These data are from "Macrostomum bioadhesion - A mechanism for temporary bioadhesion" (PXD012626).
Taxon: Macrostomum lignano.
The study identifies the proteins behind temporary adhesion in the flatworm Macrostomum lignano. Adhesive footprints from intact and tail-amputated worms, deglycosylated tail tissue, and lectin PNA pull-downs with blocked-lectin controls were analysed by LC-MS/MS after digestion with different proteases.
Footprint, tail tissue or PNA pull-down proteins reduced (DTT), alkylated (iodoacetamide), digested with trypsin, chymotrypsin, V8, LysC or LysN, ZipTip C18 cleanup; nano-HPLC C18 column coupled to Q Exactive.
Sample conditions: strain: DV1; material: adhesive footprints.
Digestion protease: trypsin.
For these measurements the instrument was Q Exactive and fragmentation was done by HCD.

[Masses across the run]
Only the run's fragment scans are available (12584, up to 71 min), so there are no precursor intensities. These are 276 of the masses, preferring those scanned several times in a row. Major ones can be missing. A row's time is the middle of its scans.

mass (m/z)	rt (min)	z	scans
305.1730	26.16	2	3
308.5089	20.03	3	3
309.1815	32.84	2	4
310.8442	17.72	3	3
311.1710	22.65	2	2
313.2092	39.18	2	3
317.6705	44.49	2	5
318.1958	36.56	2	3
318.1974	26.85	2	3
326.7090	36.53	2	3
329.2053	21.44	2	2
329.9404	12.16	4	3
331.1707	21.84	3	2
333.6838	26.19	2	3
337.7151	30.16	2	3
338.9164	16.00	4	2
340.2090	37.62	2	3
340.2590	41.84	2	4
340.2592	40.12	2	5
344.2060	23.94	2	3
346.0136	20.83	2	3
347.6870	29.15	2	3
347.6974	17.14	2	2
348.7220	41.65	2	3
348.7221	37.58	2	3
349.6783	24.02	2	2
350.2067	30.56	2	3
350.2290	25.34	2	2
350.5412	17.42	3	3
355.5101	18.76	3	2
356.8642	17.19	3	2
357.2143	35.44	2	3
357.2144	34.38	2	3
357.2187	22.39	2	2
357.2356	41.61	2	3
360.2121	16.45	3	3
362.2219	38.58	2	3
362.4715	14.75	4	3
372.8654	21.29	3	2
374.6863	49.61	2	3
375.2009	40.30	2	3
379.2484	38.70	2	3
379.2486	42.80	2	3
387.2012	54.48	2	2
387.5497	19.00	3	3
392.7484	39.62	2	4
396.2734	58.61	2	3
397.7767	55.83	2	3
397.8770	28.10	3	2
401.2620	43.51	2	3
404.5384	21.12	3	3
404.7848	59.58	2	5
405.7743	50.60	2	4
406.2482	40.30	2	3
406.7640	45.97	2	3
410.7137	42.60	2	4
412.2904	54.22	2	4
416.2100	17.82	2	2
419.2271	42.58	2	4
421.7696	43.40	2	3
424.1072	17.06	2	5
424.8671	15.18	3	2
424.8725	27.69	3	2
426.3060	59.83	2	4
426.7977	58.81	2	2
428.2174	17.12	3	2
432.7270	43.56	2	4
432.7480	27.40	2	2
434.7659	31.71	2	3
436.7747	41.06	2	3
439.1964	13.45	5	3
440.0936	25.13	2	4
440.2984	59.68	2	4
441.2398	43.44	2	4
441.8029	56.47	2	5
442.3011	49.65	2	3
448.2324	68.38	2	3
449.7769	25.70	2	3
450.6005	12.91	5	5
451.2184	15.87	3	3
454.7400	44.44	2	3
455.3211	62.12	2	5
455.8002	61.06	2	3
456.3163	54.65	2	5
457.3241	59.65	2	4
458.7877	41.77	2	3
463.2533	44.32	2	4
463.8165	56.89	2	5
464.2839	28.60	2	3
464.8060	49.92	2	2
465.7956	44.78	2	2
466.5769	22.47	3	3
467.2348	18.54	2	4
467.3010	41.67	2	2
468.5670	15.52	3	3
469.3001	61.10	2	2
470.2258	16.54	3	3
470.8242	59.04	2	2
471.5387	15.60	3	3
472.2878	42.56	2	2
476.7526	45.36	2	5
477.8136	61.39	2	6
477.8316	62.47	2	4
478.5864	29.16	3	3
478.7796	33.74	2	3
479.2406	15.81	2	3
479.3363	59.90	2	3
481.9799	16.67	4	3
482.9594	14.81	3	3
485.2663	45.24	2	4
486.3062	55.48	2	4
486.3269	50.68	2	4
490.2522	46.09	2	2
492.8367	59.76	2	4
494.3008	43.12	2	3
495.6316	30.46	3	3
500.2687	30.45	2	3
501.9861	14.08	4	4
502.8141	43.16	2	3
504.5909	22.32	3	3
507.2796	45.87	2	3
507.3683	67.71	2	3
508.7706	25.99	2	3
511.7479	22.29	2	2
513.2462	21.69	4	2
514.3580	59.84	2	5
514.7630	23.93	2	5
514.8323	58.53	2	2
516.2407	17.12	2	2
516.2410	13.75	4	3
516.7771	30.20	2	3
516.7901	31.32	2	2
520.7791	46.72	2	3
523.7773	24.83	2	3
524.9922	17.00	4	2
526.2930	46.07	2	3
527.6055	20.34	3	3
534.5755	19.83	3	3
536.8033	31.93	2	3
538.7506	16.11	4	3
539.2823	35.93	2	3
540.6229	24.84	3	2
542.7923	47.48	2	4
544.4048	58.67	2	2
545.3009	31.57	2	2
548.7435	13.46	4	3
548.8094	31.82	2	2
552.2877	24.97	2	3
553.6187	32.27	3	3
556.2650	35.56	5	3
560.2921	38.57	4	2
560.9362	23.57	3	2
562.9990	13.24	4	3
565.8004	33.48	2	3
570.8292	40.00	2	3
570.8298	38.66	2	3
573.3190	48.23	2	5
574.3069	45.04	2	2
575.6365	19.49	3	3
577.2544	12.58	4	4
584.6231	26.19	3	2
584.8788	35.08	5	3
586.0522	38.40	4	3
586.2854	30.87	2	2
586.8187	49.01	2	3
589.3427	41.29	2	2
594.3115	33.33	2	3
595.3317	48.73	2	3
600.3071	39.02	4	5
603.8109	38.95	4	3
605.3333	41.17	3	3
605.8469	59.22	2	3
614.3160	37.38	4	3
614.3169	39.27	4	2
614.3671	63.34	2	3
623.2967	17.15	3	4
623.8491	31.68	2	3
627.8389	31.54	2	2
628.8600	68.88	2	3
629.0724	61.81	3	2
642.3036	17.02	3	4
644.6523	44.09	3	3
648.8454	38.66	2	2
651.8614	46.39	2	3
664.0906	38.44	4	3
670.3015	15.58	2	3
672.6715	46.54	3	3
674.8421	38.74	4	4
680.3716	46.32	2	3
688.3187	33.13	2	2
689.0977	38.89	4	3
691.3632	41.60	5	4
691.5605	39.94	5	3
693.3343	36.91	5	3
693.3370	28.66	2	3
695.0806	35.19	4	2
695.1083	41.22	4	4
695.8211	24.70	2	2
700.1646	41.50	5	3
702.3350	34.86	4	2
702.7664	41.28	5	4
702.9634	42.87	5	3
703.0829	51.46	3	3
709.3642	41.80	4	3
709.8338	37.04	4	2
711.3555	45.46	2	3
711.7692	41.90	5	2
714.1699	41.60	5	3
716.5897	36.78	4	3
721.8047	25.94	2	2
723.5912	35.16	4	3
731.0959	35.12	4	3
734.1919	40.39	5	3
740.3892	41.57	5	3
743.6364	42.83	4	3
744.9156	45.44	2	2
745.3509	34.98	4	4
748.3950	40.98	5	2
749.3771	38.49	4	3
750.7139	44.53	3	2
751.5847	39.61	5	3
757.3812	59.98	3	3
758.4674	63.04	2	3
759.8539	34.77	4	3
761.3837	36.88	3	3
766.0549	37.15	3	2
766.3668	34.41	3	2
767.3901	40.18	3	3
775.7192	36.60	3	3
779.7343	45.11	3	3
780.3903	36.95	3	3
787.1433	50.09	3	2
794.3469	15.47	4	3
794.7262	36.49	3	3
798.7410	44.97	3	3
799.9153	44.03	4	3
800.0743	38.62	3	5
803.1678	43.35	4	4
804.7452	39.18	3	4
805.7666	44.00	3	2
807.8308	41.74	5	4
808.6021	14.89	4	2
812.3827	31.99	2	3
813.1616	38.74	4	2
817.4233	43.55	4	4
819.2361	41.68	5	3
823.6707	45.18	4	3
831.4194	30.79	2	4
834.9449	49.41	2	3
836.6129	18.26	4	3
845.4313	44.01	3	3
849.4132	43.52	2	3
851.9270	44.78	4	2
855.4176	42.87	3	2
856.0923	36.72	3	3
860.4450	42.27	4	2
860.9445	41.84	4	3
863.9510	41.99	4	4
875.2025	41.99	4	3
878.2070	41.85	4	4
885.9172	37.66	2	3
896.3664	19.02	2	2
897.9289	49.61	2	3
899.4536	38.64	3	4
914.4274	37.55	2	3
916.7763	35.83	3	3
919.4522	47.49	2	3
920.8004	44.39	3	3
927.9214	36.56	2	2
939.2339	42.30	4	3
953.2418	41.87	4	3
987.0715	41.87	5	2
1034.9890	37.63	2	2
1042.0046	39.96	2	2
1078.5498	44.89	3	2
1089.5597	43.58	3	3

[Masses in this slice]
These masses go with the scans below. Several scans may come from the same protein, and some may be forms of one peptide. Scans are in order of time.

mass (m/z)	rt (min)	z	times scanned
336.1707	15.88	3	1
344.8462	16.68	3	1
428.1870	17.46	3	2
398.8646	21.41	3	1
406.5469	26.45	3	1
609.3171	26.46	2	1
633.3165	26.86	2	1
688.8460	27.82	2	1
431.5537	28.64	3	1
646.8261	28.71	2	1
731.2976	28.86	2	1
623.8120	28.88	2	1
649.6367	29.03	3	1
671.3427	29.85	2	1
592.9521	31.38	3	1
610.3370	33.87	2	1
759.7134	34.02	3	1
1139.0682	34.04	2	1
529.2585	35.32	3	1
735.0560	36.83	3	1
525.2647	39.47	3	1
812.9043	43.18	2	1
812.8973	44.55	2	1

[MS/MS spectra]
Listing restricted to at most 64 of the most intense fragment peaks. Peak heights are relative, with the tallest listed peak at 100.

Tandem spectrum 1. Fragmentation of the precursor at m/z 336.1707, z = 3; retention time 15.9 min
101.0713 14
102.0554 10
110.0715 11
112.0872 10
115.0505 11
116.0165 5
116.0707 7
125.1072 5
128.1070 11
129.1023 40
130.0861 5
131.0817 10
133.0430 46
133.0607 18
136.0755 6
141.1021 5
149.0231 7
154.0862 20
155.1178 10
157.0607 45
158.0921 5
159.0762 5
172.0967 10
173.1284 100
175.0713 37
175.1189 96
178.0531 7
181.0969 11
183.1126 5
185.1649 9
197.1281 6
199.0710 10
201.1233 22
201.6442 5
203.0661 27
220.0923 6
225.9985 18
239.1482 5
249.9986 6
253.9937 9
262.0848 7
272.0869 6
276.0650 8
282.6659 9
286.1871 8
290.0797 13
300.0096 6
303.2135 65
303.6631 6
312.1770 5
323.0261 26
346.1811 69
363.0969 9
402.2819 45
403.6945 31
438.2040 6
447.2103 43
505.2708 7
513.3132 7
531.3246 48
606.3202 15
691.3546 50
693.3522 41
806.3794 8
Top candidate: LSDC[+57.0215]EVKR, secure, 99%
From: VWFA domain-containing protein (A0A1I8G8D6)
Peak identities:
mz,ion
102.0554,imm(E)
112.0872,imm(R-NH3)
133.0430,imm(C(cam))
158.0921,y1-NH3
173.1284,a2
175.0713,SD-CO internal
175.1189,y1
183.1126,b2-H2O
201.1233,b2
201.6442,y3^2
203.0661,SD internal
262.0848,C[+57.0215]E-CO internal
276.0650,DC[+57.0215] internal
286.1871,y2-NH3
290.0797,C[+57.0215]E internal
303.2135,y2
346.1811,y5^2
363.0969,SDC[+57.0215] internal
402.2819,y3
403.6945,y6^2
438.2040,y7-H2O^2
447.2103,y7^2
513.3132,y4-H2O
531.3246,y4
691.3546,y5
806.3794,y6

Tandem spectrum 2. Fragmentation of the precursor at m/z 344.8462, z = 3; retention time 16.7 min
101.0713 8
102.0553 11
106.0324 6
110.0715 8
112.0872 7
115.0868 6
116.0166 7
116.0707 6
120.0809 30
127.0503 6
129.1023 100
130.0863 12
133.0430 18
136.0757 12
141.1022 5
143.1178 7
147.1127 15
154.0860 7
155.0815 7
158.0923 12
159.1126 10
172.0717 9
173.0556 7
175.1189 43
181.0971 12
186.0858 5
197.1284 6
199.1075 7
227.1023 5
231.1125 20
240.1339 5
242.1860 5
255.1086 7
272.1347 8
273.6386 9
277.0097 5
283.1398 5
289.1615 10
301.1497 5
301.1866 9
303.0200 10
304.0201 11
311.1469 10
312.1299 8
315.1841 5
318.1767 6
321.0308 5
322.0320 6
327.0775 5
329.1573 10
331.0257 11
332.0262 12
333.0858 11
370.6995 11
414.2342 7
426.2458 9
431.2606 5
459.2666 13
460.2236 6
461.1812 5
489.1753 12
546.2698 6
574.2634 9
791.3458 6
Top candidate: IKGDC[+57.0215]IGNR, secure, 99%
From: VWFA domain-containing protein (A0A1I8G8D6)
Peak identities:
mz,ion
112.0872,imm(R-NH3)
133.0430,imm(C(cam))
141.1022,b3-H2O^2
158.0923,y1-NH3
175.1189,y1
199.1075,b4-NH3^2
242.1860,b2
272.1347,y2-NH3
289.1615,y2
301.1497,KGD internal
329.1573,y3-NH3
333.0858,GDC[+57.0215] internal
414.2342,b4
459.2666,y4
460.2236,y8^2
461.1812,KGDC[+57.0215] internal
546.2698,a5
574.2634,b5
791.3458,y7

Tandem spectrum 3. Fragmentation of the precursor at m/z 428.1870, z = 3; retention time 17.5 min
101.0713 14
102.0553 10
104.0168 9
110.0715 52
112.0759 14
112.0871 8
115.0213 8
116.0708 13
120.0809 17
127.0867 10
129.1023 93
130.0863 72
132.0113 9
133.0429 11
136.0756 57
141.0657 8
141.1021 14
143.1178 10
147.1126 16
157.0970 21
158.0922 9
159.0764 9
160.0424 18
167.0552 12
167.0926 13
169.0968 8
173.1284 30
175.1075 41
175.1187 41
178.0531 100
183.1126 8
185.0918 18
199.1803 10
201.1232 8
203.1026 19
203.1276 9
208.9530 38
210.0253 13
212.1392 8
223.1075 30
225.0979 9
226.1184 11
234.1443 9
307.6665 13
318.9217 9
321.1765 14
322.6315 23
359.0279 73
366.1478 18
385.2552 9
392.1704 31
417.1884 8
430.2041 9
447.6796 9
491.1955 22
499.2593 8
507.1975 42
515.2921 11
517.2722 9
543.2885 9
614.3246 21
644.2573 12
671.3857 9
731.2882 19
Top candidate: TTVSYSHN[+0.9840]GC[+57.0215]R, secure, 99%
From: VWFA domain-containing protein (A0A1I8G8D6)
Peak identities:
mz,ion
110.0715,imm(H)
112.0871,imm(R-NH3)
133.0429,imm(C(cam))
136.0756,imm(Y)
158.0922,y1-NH3
175.1075,a2
175.1187,y1
185.0918,b2-H2O
203.1026,b2
322.6315,y5^2
366.1478,y6^2
392.1704,y3
447.6796,y7^2
491.1955,y8^2
507.1975,y4
644.2573,y5
731.2882,y6

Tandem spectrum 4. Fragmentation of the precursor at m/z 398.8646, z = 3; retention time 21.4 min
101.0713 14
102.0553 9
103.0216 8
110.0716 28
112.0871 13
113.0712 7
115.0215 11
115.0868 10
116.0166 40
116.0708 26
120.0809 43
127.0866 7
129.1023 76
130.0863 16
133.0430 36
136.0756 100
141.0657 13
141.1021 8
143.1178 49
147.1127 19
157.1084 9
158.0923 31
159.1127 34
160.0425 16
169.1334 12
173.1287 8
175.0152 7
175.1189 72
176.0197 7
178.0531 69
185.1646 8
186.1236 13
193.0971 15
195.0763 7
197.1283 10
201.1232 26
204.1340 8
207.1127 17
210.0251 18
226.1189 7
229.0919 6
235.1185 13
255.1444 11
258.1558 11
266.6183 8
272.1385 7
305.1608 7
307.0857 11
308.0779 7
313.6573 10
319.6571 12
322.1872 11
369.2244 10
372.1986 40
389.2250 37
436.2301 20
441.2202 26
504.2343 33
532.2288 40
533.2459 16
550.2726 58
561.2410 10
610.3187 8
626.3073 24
Top candidate: RTNC[+57.0215]INNFR, secure, 99%
From: VWFA domain-containing protein (A0A1I8G8D6)
Peak identities:
mz,ion
112.0871,imm(R-NH3)
120.0809,imm(F)
133.0430,imm(C(cam))
157.1084,y1-H2O
158.0923,y1-NH3
175.1189,y1
258.1558,b2
266.6183,b4^2
305.1608,y2-NH3
322.1872,y2
372.1986,b3
436.2301,y3
504.2343,a4
532.2288,b4
533.2459,y4-NH3
550.2726,y4

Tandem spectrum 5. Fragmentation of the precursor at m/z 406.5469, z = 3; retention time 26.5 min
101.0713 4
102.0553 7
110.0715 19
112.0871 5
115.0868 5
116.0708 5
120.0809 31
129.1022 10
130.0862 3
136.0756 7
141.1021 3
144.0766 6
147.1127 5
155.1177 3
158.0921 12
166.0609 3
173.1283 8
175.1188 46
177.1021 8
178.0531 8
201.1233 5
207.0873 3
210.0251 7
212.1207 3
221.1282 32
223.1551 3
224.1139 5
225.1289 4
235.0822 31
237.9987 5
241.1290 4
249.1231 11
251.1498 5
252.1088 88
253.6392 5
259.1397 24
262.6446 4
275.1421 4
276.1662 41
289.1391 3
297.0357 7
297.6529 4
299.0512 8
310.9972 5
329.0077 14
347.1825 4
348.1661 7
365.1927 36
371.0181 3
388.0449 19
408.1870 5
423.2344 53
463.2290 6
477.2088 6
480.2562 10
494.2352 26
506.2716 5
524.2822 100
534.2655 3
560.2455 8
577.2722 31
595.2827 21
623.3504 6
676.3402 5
Top candidate: NHIETVTFTR, secure, 99%
From: VWFA domain-containing protein (A0A1I8G8D6)
Peak identities:
mz,ion
102.0553,imm(E)
110.0715,imm(H)
112.0871,imm(R-NH3)
120.0809,imm(F)
158.0921,y1-NH3
173.1283,TV-CO internal
175.1188,y1
201.1233,TV internal
212.1207,y3^2
221.1282,TF-CO internal
223.1551,HI-CO internal
224.1139,a2
235.0822,b2-NH3
249.1231,TF internal
251.1498,HI internal
252.1088,b2
253.6392,y4-H2O^2
259.1397,y2-NH3
262.6446,y4^2
276.1662,y2
289.1391,b5-H2O^2
347.1825,b3-H2O
348.1661,b3-NH3
365.1927,b3
423.2344,y3
477.2088,b4-NH3
494.2352,b4
506.2716,y4-H2O
524.2822,y4
577.2722,b5-H2O
595.2827,b5
623.3504,y5
676.3402,b6-H2O

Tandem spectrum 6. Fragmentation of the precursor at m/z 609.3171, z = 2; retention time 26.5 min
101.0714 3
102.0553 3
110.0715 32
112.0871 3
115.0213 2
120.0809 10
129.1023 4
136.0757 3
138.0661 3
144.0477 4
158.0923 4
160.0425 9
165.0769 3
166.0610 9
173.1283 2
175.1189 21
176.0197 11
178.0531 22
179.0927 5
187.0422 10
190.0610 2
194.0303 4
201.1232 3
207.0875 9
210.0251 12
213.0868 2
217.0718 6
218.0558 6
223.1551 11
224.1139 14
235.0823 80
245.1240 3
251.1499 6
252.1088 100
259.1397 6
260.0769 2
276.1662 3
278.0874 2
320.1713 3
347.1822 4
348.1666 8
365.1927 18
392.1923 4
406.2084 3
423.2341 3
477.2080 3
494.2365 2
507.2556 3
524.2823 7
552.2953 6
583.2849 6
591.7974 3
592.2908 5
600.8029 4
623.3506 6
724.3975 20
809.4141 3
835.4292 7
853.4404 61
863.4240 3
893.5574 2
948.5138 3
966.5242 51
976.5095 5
Same neutral mass as scan 5, at another charge and at about the same time. Recurring here: that scan's b2, b3, b4, y1, y2, y3, y4 and y5.
Top candidate: NHIETVTFTR, secure, 99%
From: VWFA domain-containing protein (A0A1I8G8D6)
Peak identities:
mz,ion
102.0553,imm(E)
110.0715,imm(H)
112.0871,imm(R-NH3)
120.0809,imm(F)
158.0923,y1-NH3
173.1283,TV-CO internal
175.1189,y1
201.1232,TV internal
223.1551,HI-CO internal
224.1139,a2
235.0823,b2-NH3
251.1499,HI internal
252.1088,b2
259.1397,y2-NH3
276.1662,y2
347.1822,b3-H2O
348.1666,b3-NH3
365.1927,b3
406.2084,y3-NH3
423.2341,y3
477.2080,b4-NH3
494.2365,b4
507.2556,y4-NH3
524.2823,y4
552.2953,y9^2
600.8029,precursor-NH3^2
623.3506,y5
724.3975,y6
835.4292,y7-H2O
853.4404,y7
948.5138,y8-H2O
966.5242,y8

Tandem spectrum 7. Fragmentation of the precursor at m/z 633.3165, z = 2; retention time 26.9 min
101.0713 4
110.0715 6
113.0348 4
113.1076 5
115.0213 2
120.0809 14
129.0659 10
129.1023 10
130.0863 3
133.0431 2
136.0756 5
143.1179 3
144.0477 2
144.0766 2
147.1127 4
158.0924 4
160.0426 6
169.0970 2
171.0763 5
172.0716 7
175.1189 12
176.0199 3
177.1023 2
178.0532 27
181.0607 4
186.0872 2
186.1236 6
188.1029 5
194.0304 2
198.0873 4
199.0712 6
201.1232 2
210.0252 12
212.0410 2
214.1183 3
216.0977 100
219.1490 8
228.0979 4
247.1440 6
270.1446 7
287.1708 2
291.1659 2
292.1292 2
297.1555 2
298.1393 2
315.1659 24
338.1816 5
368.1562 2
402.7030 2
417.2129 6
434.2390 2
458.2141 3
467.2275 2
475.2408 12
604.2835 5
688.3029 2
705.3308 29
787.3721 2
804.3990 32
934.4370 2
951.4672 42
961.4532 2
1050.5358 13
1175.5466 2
Top candidate: TNVFVTEHYR, secure, 99%
From: VWFA domain-containing protein (A0A1I8G8D6)
Peak identities:
mz,ion
110.0715,imm(H)
120.0809,imm(F)
136.0756,imm(Y)
158.0924,y1-NH3
175.1189,y1
186.1236,NV-CO internal
188.1029,a2
198.0873,b2-H2O
199.0712,b2-NH3
201.1232,VT internal
214.1183,NV internal
216.0977,b2
219.1490,VF-CO internal
247.1440,VF internal
287.1708,a3
297.1555,b3-H2O
298.1393,b3-NH3
315.1659,b3
338.1816,y2
368.1562,TEH internal
402.7030,y6^2
458.2141,y3-NH3
467.2275,y7-H2O^2
475.2408,y3
604.2835,y4
688.3029,y5-NH3
705.3308,y5
787.3721,y6-NH3
804.3990,y6
934.4370,y7-NH3
951.4672,y7
1050.5358,y8

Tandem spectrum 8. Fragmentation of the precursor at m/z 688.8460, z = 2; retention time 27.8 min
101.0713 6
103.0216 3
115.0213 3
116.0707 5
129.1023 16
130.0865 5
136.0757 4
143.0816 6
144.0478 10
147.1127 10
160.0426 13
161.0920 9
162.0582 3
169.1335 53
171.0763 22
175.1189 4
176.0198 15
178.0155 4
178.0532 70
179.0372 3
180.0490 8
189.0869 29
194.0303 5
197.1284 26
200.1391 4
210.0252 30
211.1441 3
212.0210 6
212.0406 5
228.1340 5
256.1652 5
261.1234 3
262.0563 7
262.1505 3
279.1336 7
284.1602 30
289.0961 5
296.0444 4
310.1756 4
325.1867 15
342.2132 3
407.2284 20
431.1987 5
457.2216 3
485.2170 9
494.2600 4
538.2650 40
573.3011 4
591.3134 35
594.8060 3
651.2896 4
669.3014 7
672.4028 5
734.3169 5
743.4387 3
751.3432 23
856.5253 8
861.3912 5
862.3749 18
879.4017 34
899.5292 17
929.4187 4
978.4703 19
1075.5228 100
Top candidate: STIPVQC[+57.0215]PSPYK, secure, 99%
From: VWFA domain-containing protein (A0A1I8G8D6)
Peak identities:
mz,ion
101.0713,imm(Q)
129.1023,y1-H2O
130.0865,y1-NH3
136.0757,imm(Y)
147.1127,y1
161.0920,a2
169.1335,PV-CO internal
171.0763,b2-H2O
189.0869,b2
197.1284,PV internal
200.1391,VQ-CO internal
211.1441,IP internal
228.1340,VQ internal
261.1234,PY internal
284.1602,b3-H2O
289.0961,QC[+57.0215] internal
310.1756,y2
325.1867,PVQ internal
407.2284,y3
431.1987,y7-H2O^2
485.2170,PVQC[+57.0215] internal
494.2600,y4
538.2650,y9^2
573.3011,y5-H2O
591.3134,y5
594.8060,y10^2
669.3014,PVQC[+57.0215]PS internal
734.3169,y6-NH3
751.3432,y6
861.3912,y7-H2O
862.3749,y7-NH3
879.4017,y7
978.4703,y8
1075.5228,y9

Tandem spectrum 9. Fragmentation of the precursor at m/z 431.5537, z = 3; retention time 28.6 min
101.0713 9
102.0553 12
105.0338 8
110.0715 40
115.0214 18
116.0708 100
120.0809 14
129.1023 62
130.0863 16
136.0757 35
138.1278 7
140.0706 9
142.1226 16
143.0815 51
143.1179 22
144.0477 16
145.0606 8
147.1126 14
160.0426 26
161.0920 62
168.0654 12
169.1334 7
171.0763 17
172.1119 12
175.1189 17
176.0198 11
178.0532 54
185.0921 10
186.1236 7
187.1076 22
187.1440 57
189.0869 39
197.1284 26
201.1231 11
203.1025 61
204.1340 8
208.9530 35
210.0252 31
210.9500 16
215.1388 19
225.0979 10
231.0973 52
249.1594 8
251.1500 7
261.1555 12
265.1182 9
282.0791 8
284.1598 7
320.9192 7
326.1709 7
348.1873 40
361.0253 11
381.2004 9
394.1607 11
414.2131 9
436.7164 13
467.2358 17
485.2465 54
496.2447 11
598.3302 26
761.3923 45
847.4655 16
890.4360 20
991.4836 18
Top candidate: STITEYIHSGGK, secure, 99%
From: VWFA domain-containing protein (A0A1I8G8D6)
Peak identities:
mz,ion
102.0553,imm(E)
110.0715,imm(H)
129.1023,y1-H2O
130.0863,y1-NH3
136.0757,imm(Y)
147.1126,y1
161.0920,a2
171.0763,b2-H2O
186.1236,y2-H2O
187.1076,y2-NH3
189.0869,b2
204.1340,y2
261.1555,y3
284.1598,b3-H2O
348.1873,y4
381.2004,y7^2
394.1607,TEY internal
414.2131,YIH internal
436.7164,y8-H2O^2
467.2358,y5-H2O
485.2465,y5
496.2447,y9^2
598.3302,y6
761.3923,y7
890.4360,y8
991.4836,y9

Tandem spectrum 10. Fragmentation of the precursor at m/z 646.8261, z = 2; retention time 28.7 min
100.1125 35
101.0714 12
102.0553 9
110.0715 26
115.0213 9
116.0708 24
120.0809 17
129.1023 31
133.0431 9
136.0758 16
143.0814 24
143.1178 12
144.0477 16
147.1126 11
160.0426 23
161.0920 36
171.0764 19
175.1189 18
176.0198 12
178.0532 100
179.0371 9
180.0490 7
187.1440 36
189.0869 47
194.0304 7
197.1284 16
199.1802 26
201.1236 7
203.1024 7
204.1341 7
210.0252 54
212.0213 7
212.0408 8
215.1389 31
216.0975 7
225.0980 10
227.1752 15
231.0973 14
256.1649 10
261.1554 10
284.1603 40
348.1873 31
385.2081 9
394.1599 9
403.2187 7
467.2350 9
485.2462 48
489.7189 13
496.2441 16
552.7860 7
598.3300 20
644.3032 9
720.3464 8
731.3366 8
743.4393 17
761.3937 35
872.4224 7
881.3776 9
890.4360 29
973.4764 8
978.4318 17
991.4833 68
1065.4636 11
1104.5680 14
The same neutral mass as scan 9, in a different charge state and at about the same time. The peaks in common include that scan's y3, y4, y5, y6, y7, y8, y9 and y9^2.
Top candidate: STITEYIHSGGK, secure, 99%
From: VWFA domain-containing protein (A0A1I8G8D6)
Peak identities:
mz,ion
102.0553,imm(E)
110.0715,imm(H)
129.1023,y1-H2O
136.0758,imm(Y)
147.1126,y1
161.0920,a2
171.0764,b2-H2O
187.1440,TI-CO internal
189.0869,b2
197.1284,TI-H2O internal
203.1024,TE-CO internal
204.1341,y2
215.1389,TI internal
225.0980,HS internal
231.0973,TE internal
261.1554,y3
284.1603,b3-H2O
348.1873,y4
385.2081,b4-H2O
394.1599,TEY internal
403.2187,b4
467.2350,y5-H2O
485.2462,y5
496.2441,y9^2
552.7860,y10^2
598.3300,y6
761.3937,y7
872.4224,y8-H2O
890.4360,y8
973.4764,y9-H2O
991.4833,y9
1104.5680,y10

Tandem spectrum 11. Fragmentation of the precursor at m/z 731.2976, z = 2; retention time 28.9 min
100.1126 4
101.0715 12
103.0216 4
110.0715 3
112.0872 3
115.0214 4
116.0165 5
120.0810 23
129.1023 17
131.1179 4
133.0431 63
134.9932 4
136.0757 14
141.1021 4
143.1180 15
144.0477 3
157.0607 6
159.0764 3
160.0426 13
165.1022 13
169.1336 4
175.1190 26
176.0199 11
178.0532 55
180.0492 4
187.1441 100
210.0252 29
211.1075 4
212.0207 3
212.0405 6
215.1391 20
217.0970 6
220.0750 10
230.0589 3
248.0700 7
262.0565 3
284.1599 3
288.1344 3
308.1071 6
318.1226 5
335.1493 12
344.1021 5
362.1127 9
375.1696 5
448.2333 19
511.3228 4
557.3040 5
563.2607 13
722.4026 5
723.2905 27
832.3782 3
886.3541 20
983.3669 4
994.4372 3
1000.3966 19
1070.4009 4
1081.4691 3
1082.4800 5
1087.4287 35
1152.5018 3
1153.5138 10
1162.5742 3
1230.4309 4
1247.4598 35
Top candidate: TLC[+57.0215]SNYC[+57.0215]DLC[+57.0215]R, secure, 99%
From: VWFA domain-containing protein (A0A1I8G8D6)
Peak identities:
mz,ion
112.0872,imm(R-NH3)
133.0431,imm(C(cam))
136.0757,imm(Y)
175.1190,y1
187.1441,a2
215.1391,b2
220.0750,C[+57.0215]S-CO internal
230.0589,C[+57.0215]S-H2O internal
248.0700,C[+57.0215]S internal
318.1226,y2-NH3
335.1493,y2
344.1021,C[+57.0215]SN-H2O internal
362.1127,C[+57.0215]SN internal
375.1696,b3
448.2333,y3
563.2607,y4
723.2905,y5
886.3541,y6
983.3669,y7-NH3
1000.3966,y7
1070.4009,y8-NH3
1087.4287,y8
1230.4309,y9-NH3
1247.4598,y9

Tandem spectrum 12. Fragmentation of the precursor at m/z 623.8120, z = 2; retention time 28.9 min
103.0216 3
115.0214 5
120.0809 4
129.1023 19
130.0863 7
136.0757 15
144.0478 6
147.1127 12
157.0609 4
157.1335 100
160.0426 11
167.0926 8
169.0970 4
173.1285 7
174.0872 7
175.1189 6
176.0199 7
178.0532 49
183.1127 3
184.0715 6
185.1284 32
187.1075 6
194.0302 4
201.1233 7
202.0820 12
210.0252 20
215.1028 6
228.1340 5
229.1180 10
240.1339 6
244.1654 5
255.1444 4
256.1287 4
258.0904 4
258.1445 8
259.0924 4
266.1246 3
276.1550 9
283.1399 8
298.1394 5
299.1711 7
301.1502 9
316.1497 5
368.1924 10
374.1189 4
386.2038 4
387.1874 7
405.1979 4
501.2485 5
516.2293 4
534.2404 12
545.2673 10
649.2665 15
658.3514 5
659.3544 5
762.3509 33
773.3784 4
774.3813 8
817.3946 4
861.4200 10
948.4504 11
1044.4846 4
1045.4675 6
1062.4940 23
Top candidate: AINSVLDEEEK, secure, 99%
From: VWFA domain-containing protein (A0A1I8G8D6)
Peak identities:
mz,ion
129.1023,y1-H2O
130.0863,y1-NH3
147.1127,y1
157.1335,a2
169.0970,SV-H2O internal
174.0872,NS-CO internal
184.0715,NS-H2O internal
185.1284,b2
187.1075,SV internal
201.1233,LD-CO internal
202.0820,NS internal
228.1340,IN internal
229.1180,LD internal
258.1445,y2-H2O
259.0924,EE internal
276.1550,y2
283.1399,NSV-H2O internal
299.1711,b3
301.1502,NSV internal
368.1924,b4-H2O
374.1189,DEE internal
386.2038,b4
387.1874,y3-H2O
405.1979,y3
516.2293,y4-H2O
534.2404,y4
649.2665,y5
762.3509,y6
861.4200,y7
948.4504,y8
1044.4846,y9-H2O
1045.4675,y9-NH3
1062.4940,y9

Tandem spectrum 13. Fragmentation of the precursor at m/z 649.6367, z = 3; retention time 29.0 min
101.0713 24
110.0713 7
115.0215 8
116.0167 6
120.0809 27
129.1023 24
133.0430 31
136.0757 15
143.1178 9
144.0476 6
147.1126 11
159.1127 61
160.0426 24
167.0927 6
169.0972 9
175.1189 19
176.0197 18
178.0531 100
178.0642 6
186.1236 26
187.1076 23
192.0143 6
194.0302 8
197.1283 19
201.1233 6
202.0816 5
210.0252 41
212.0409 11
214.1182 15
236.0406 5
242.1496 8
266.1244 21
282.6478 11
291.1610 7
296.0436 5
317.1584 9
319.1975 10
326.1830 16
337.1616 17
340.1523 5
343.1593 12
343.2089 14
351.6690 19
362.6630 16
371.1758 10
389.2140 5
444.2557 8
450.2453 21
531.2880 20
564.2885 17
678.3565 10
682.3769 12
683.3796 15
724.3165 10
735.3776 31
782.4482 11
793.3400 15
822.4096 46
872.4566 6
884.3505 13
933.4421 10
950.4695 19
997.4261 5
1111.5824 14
Top candidate: [+57.0215]-AHAINC[+57.0215]C[+57.0215]LQSGFSTPAR, uncertain, 50% / AH[+57.0215]AINC[+57.0215]C[+57.0215]LQSGFSTPAR, outside chance, 25%
Localization is not certain.
From: VWFA domain-containing protein (A0A1I8G8D6), if the peptide is right
Peak identities, taking the likeliest candidate:
mz,ion
101.0713,a1
110.0713,imm(H)
120.0809,imm(F)
133.0430,imm(C(cam))
175.1189,y1
214.1182,y4-NH3^2
266.1244,b2
282.6478,b5^2
326.1830,y3-NH3
337.1616,b3
343.2089,y3
362.6630,b6^2
444.2557,y4
450.2453,b4
531.2880,y5
564.2885,b5
678.3565,y6
724.3165,b6
735.3776,y7
822.4096,y8
884.3505,b7
933.4421,y9-NH3
950.4695,y9
997.4261,b8

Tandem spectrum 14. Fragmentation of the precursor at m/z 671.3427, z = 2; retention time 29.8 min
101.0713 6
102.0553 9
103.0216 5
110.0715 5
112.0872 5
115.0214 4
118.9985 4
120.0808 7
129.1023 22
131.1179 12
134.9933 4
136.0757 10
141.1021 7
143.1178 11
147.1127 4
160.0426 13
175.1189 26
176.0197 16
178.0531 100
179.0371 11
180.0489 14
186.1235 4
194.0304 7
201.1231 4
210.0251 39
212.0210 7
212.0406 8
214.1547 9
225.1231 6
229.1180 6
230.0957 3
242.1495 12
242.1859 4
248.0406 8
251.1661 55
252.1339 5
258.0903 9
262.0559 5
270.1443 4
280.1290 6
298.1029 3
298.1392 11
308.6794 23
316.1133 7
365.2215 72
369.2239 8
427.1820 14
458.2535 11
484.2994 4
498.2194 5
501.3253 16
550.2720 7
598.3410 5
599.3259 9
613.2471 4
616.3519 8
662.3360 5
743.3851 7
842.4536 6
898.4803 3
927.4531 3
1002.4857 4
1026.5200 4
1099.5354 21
Top candidate: LQPC[+57.0215]VTC[+57.0215]LPPR picked at isotope +1, favoured, 80%
From: VWFA domain-containing protein (A0A1I8G8D6), if the peptide is right
Peak identities:
mz,ion
101.0713,imm(Q)
112.0872,imm(R-NH3)
175.1189,y1
214.1547,a2
225.1231,b2-NH3
242.1495,b2
369.2239,y3
550.2720,y9^2
662.3360,precursor-NH3^2
743.3851,y6
842.4536,y7
1002.4857,y8
1099.5354,y9

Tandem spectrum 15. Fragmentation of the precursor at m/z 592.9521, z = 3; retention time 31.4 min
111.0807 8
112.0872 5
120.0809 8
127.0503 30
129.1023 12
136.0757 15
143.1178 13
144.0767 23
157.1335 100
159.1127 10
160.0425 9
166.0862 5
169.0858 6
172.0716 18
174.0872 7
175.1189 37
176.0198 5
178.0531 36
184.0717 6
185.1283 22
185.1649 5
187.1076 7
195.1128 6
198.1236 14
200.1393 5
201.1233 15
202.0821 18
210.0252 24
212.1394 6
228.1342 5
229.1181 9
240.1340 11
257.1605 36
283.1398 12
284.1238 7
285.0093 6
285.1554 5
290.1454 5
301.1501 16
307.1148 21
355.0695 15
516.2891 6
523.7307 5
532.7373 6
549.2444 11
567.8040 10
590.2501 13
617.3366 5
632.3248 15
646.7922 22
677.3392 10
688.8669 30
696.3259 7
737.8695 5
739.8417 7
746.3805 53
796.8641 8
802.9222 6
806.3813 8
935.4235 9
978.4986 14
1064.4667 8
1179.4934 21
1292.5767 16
Compared with scan 12, this peptide measures about 530.23 Da heavier. Shared peaks include scan 12's b2. Shifted by that mass: that scan's y1 to 677.3392 (y5 here), y2 to 806.3813 (y6 here), y3 to 935.4235 (y7 here), y4 to 1064.4667 (y8 here), y5 to 1179.4934 (y9 here).
Top candidate: AINSVLDEEEKC[+57.0215]VDR, secure, 99%
From: VWFA domain-containing protein (A0A1I8G8D6)
Peak identities:
mz,ion
112.0872,imm(R-NH3)
157.1335,a2
175.1189,y1
185.1283,b2
195.1128,y3^2
283.1398,NSV-H2O internal
290.1454,y2
301.1501,NSV internal
523.7307,y8-H2O^2
532.7373,y8^2
549.2444,y4
590.2501,y9^2
646.7922,y10^2
677.3392,y5
696.3259,y11^2
739.8417,y12^2
796.8641,y13^2
806.3813,y6
935.4235,y7
1064.4667,y8
1179.4934,y9
1292.5767,y10

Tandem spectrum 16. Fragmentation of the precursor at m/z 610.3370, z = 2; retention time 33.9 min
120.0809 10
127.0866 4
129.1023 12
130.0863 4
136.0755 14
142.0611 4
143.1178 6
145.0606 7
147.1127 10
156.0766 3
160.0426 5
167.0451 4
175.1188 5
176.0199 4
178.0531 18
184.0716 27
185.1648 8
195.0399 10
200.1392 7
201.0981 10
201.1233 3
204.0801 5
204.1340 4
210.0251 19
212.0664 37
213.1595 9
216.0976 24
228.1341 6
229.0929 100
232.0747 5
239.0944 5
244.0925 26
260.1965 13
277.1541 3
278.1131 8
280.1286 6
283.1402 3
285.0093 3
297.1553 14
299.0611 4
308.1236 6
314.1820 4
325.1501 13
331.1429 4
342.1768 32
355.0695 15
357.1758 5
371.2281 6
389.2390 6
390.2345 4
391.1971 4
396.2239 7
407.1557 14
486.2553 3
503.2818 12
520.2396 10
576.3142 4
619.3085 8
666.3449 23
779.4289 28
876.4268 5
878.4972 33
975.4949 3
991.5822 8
Top candidate: NNIVIYNELK, secure, 99%
From: VWFA domain-containing protein (A0A1I8G8D6)
Peak identities:
mz,ion
129.1023,y1-H2O
130.0863,y1-NH3
136.0755,imm(Y)
147.1127,y1
185.1648,IV-CO internal
200.1392,NI-CO internal
201.0981,a2
212.0664,b2-NH3
213.1595,IV internal
216.0976,NE-CO internal
228.1341,NI internal
229.0929,b2
244.0925,NE internal
260.1965,y2
277.1541,IY internal
278.1131,YN internal
314.1820,a3
325.1501,b3-NH3
342.1768,b3
357.1758,NEL internal
371.2281,y3-H2O
389.2390,y3
391.1971,IYN internal
407.1557,YNE internal
486.2553,y4-NH3
503.2818,y4
520.2396,IYNE internal
666.3449,y5
779.4289,y6
878.4972,y7
991.5822,y8

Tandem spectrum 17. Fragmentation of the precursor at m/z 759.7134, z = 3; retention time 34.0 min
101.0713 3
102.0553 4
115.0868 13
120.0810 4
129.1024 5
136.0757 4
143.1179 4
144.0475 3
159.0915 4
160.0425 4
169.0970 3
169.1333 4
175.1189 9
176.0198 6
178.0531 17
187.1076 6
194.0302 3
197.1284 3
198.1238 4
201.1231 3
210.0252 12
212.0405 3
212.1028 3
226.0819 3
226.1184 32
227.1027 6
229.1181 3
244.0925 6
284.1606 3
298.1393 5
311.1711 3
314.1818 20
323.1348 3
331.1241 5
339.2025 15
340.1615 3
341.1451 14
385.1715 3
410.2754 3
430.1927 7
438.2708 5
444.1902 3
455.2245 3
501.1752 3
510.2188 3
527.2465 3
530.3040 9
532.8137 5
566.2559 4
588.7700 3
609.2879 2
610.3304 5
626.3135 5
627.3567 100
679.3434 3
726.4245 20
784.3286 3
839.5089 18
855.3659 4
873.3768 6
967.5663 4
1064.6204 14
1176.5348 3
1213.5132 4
Top candidate: VSENPVSC[+57.0215]PENPQLVPGALNR, secure, 99%
From: VWFA domain-containing protein (A0A1I8G8D6)
Peak identities:
mz,ion
101.0713,imm(Q)
102.0553,imm(E)
169.0970,b2-H2O
169.1333,PV-CO internal
175.1189,y1
187.1076,b2
197.1284,PV internal
198.1238,PQ-CO internal
212.1028,NP internal
226.0819,EN-H2O internal
226.1184,PQ internal
227.1027,PE internal
244.0925,EN internal
284.1606,PVS internal
298.1393,b3-H2O
311.1711,NPV internal
314.1818,y6^2
323.1348,ENP-H2O internal
331.1241,SEN internal
339.2025,PQL internal
340.1615,NPQ internal
341.1451,ENP internal
430.1927,b4
438.2708,PQLV internal
444.1902,PVSC[+57.0215] internal
501.1752,C[+57.0215]PEN internal
510.2188,b5-NH3
527.2465,b5
530.3040,y5
532.8137,y10^2
566.2559,PENPQ internal
609.2879,b6-NH3
610.3304,y6-NH3
626.3135,b6
627.3567,y6
679.3434,PENPQL internal
726.4245,y7
839.5089,y8
855.3659,b8-H2O
873.3768,b8
967.5663,y9
1064.6204,y10
1213.5132,b11

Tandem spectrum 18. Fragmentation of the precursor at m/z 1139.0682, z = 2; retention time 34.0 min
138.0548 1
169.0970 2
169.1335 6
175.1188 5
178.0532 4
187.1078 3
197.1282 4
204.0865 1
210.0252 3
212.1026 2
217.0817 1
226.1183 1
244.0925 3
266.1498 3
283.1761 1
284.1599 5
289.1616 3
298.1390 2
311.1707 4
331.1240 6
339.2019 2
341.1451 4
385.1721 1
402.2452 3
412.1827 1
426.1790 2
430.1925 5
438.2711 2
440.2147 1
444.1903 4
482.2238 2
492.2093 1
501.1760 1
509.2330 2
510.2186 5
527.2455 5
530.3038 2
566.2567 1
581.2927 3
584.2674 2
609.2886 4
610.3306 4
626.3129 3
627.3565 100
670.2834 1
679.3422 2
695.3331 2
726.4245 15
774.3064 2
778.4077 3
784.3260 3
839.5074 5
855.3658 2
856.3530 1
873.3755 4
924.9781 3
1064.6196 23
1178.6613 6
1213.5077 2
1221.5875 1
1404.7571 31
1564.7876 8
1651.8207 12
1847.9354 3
The same neutral mass as scan 17, in a different charge state and at about the same time. The peaks in common include scan 17's b8, b11, y1, y5, y6, y7, y8 and y10.
Top candidate: VSENPVSC[+57.0215]PENPQLVPGALNR, secure, 99%
From: VWFA domain-containing protein (A0A1I8G8D6)
Peak identities:
mz,ion
169.0970,b2-H2O
169.1335,PV-CO internal
175.1188,y1
187.1078,b2
197.1282,PV internal
212.1026,NP internal
217.0817,SE internal
226.1183,PQ internal
244.0925,EN internal
266.1498,PVS-H2O internal
284.1599,PVS internal
289.1616,y2
298.1390,b3-H2O
311.1707,NPV internal
331.1240,SEN internal
339.2019,PQL internal
341.1451,ENP internal
402.2452,y3
412.1827,b4-H2O
430.1925,b4
438.2711,PQLV internal
440.2147,ENPV internal
444.1903,PVSC[+57.0215] internal
501.1760,C[+57.0215]PEN internal
509.2330,b5-H2O
510.2186,b5-NH3
527.2455,b5
530.3038,y5
566.2567,PENPQ internal
609.2886,b6-NH3
610.3306,y6-NH3
626.3129,b6
627.3565,y6
670.2834,PVSC[+57.0215]PE internal
679.3422,PENPQL internal
695.3331,b7-H2O
726.4245,y7
839.5074,y8
855.3658,b8-H2O
856.3530,b8-NH3
873.3755,b8
1064.6196,y10
1178.6613,y11
1213.5077,b11
1404.7571,y13
1564.7876,y14
1651.8207,y15
1847.9354,y17

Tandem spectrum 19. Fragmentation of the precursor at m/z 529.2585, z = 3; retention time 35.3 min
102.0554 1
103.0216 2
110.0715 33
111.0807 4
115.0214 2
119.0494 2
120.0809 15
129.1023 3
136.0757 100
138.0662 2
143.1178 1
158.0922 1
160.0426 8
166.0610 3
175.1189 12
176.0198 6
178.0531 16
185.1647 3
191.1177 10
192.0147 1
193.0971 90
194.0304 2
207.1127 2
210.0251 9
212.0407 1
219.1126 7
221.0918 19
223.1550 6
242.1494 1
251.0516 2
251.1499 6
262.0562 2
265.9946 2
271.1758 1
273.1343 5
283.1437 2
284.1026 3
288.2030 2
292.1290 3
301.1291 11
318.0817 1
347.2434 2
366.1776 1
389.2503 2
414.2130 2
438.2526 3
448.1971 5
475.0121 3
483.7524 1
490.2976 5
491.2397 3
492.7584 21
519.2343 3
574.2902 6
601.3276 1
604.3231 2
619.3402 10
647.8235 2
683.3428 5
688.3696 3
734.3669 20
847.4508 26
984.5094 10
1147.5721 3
Top candidate: GYAFYHLDETTIR, secure, 99%
From: VWFA domain-containing protein (A0A1I8G8D6)
Peak identities:
mz,ion
102.0554,imm(E)
110.0715,imm(H)
120.0809,imm(F)
136.0757,imm(Y)
158.0922,y1-NH3
175.1189,y1
191.1177,AF-CO internal
193.0971,a2
219.1126,AF internal
221.0918,b2
223.1550,HL-CO internal
251.1499,HL internal
271.1758,y2-NH3
273.1343,YH-CO internal
288.2030,y2
292.1290,b3
301.1291,YH internal
366.1776,HLD internal
389.2503,y3
414.2130,YHL internal
448.1971,FYH internal
483.7524,y8-H2O^2
490.2976,y4
492.7584,y8^2
519.2343,AFYH internal
574.2902,y9^2
601.3276,y5-H2O
619.3402,y5
647.8235,y10^2
683.3428,y11^2
734.3669,y6
847.4508,y7
984.5094,y8
1147.5721,y9

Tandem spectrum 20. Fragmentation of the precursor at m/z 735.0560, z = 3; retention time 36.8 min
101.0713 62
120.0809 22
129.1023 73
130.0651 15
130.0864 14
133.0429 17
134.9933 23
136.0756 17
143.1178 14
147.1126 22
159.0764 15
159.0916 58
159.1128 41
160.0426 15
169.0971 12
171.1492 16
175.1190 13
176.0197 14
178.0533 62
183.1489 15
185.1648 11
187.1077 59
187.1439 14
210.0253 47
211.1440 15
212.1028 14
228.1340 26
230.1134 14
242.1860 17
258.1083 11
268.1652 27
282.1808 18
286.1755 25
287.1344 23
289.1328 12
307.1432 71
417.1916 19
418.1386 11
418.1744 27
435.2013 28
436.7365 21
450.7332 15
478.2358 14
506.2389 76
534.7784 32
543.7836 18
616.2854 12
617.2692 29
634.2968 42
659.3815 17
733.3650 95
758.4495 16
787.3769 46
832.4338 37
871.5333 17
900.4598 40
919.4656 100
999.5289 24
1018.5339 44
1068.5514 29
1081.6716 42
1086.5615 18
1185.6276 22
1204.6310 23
Top candidate: LKQC[+57.0215]EQIVSVVSVVQAQC[+57.0215]K, secure, 99%
From: VWFA domain-containing protein (A0A1I8G8D6)
Peak identities:
mz,ion
101.0713,imm(Q)
129.1023,y1-H2O
130.0864,y1-NH3
133.0429,imm(C(cam))
147.1126,y1
159.1128,VS-CO internal
169.0971,VS-H2O internal
187.1077,VS internal
228.1340,VQ internal
230.1134,EQ-CO internal
242.1860,b2
258.1083,EQ internal
268.1652,VSV-H2O internal
286.1755,VSV internal
289.1328,y2-H2O
307.1432,y2
417.1916,y3-H2O
418.1386,QC[+57.0215]E internal
418.1744,y3-NH3
435.2013,y3
450.7332,b7^2
506.2389,y4
534.7784,b9-H2O^2
543.7836,b9^2
617.2692,y5-NH3
634.2968,y5
733.3650,y6
787.3769,b6
832.4338,y7
900.4598,b7
919.4656,y8
999.5289,b8
1018.5339,y9
1068.5514,b9-H2O
1086.5615,b9
1185.6276,b10
1204.6310,y11

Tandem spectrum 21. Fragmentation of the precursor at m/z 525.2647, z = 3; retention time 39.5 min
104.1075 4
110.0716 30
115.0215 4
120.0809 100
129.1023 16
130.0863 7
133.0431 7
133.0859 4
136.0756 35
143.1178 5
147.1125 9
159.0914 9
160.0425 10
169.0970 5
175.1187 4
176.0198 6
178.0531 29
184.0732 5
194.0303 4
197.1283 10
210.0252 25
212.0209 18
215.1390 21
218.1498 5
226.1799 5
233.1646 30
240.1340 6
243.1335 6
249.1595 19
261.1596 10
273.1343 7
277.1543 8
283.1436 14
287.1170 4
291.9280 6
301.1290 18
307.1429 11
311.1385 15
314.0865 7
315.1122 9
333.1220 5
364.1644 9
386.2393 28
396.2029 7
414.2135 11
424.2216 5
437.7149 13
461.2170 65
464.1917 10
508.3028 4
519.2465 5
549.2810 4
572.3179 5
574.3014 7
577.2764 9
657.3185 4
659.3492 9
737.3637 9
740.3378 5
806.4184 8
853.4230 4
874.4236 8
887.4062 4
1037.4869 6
Top candidate: IFYLYHYIPGC[+57.0215]K, secure, 99%
From: VWFA domain-containing protein (A0A1I8G8D6)
Peak identities:
mz,ion
110.0716,imm(H)
120.0809,imm(F)
129.1023,y1-H2O
130.0863,y1-NH3
133.0431,imm(C(cam))
136.0756,imm(Y)
147.1125,y1
233.1646,a2
249.1595,YL-CO internal
261.1596,b2
273.1343,YH-CO internal
277.1543,YL internal
283.1436,FY-CO internal
301.1290,YH internal
307.1429,y2
311.1385,FY internal
315.1122,PGC[+57.0215] internal
364.1644,y3
414.2135,LYH internal
424.2216,b3
437.7149,y7^2
461.2170,y4
464.1917,YHY internal
519.2465,y8^2
574.3014,y5
577.2764,YLYH internal
657.3185,y10^2
737.3637,y6
874.4236,y7
1037.4869,y8

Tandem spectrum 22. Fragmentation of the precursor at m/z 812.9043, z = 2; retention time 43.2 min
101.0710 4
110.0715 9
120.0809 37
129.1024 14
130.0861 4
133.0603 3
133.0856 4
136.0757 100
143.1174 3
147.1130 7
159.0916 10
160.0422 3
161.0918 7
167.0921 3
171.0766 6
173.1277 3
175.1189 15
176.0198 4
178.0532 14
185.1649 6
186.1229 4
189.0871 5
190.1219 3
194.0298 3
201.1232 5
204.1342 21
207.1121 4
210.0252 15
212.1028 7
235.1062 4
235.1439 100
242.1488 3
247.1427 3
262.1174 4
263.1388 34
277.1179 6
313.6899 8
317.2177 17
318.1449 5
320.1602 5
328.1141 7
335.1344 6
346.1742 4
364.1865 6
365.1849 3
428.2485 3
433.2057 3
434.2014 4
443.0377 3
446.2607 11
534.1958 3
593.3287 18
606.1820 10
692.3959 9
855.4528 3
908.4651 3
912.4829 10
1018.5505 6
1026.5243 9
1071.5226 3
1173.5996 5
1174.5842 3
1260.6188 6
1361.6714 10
Top candidate: YVTSFNGYVFELGK picked at isotope +1, secure, 99%
From: VWFA domain-containing protein (A0A1I8G8D6)
Peak identities:
mz,ion
120.0809,imm(F)
129.1024,y1-H2O
130.0861,y1-NH3
136.0757,imm(Y)
147.1130,y1
161.0918,TS-CO internal
171.0766,TS-H2O internal
173.1277,VT-CO internal
186.1229,y2-H2O
189.0871,TS internal
201.1232,VT internal
204.1342,y2
207.1121,SF-CO internal
235.1062,SF internal
235.1439,a2
247.1427,VF internal
262.1174,FN internal
263.1388,b2
277.1179,FE internal
317.2177,y3
320.1602,GYV internal
335.1344,NGY internal
346.1742,b3-H2O
364.1865,b3
428.2485,y4-H2O
433.2057,b4-H2O
434.2014,NGYV internal
446.2607,y4
593.3287,y5
692.3959,y6
855.4528,y7
912.4829,y8
1026.5243,y9
1173.5996,y10
1260.6188,y11
1361.6714,y12

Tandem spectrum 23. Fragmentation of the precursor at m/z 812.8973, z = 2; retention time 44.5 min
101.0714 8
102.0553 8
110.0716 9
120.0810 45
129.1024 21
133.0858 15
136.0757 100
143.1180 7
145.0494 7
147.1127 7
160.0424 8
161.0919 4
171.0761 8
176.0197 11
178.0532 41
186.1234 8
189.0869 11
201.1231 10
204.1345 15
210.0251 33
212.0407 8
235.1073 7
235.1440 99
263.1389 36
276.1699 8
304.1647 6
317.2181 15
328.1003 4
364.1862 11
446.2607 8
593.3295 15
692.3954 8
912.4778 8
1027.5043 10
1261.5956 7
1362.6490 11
Top candidate: YVTSFN[+0.9840]GYVFELGK, secure, 98%
From: VWFA domain-containing protein (A0A1I8G8D6)
Peak identities:
mz,ion
102.0553,imm(E)
120.0810,imm(F)
129.1024,y1-H2O
136.0757,imm(Y)
147.1127,y1
161.0919,TS-CO internal
171.0761,TS-H2O internal
186.1234,y2-H2O
189.0869,TS internal
201.1231,VT internal
204.1345,y2
235.1073,SF internal
235.1440,a2
263.1389,b2
317.2181,y3
364.1862,b3
446.2607,y4
593.3295,y5
692.3954,y6
912.4778,y8
1027.5043,y9
1261.5956,y11
1362.6490,y12

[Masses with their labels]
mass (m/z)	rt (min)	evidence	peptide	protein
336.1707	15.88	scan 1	LSDC[+57.0215]EVKR	VWFA domain-containing protein (A0A1I8G8D6)
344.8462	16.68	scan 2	IKGDC[+57.0215]IGNR	VWFA domain-containing protein (A0A1I8G8D6)
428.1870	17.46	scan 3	TTVSYSHN[+0.9840]GC[+57.0215]R	VWFA domain-containing protein (A0A1I8G8D6)
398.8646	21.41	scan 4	RTNC[+57.0215]INNFR	VWFA domain-containing protein (A0A1I8G8D6)
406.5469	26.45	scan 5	NHIETVTFTR	VWFA domain-containing protein (A0A1I8G8D6)
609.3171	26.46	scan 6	NHIETVTFTR	VWFA domain-containing protein (A0A1I8G8D6)
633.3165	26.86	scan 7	TNVFVTEHYR	VWFA domain-containing protein (A0A1I8G8D6)
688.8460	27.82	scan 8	STIPVQC[+57.0215]PSPYK	VWFA domain-containing protein (A0A1I8G8D6)
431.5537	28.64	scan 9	STITEYIHSGGK	VWFA domain-containing protein (A0A1I8G8D6)
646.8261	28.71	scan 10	STITEYIHSGGK	VWFA domain-containing protein (A0A1I8G8D6)
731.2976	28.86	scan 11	TLC[+57.0215]SNYC[+57.0215]DLC[+57.0215]R	VWFA domain-containing protein (A0A1I8G8D6)
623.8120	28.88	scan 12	AINSVLDEEEK	VWFA domain-containing protein (A0A1I8G8D6)
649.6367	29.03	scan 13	[+57.0215]-AHAINC[+57.0215]C[+57.0215]LQSGFSTPAR (uncertain)	VWFA domain-containing protein (A0A1I8G8D6), if the peptide is right
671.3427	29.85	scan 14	LQPC[+57.0215]VTC[+57.0215]LPPR picked at isotope +1 (uncertain)	VWFA domain-containing protein (A0A1I8G8D6), if the peptide is right
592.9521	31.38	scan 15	AINSVLDEEEKC[+57.0215]VDR	VWFA domain-containing protein (A0A1I8G8D6)
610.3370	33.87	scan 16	NNIVIYNELK	VWFA domain-containing protein (A0A1I8G8D6)
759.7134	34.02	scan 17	VSENPVSC[+57.0215]PENPQLVPGALNR	VWFA domain-containing protein (A0A1I8G8D6)
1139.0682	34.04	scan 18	VSENPVSC[+57.0215]PENPQLVPGALNR	VWFA domain-containing protein (A0A1I8G8D6)
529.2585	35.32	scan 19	GYAFYHLDETTIR	VWFA domain-containing protein (A0A1I8G8D6)
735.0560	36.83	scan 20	LKQC[+57.0215]EQIVSVVSVVQAQC[+57.0215]K	VWFA domain-containing protein (A0A1I8G8D6)
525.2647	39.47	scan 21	IFYLYHYIPGC[+57.0215]K	VWFA domain-containing protein (A0A1I8G8D6)
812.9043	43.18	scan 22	YVTSFNGYVFELGK picked at isotope +1	VWFA domain-containing protein (A0A1I8G8D6)
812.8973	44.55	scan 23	YVTSFN[+0.9840]GYVFELGK	VWFA domain-containing protein (A0A1I8G8D6)

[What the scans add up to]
- Scans 1, 2, 3, 4, 5, 6, 7, 8, 9, 10, 11, 12, 15, 16, 17, 18, 19, 20, 21, 22 and 23: 17 peptides of VWFA domain-containing protein (A0A1I8G8D6). These scans cover residues 882-902, 940-951, 960-980, 986-995, 1029-1052, 1128-1136, 1195-1213, 1282-1296, 1300-1320, 1351-1361, 1570-1581, 1855-1864 and 1908-1918 of its 6131 residues. Scans 13 and 14 may belong here too.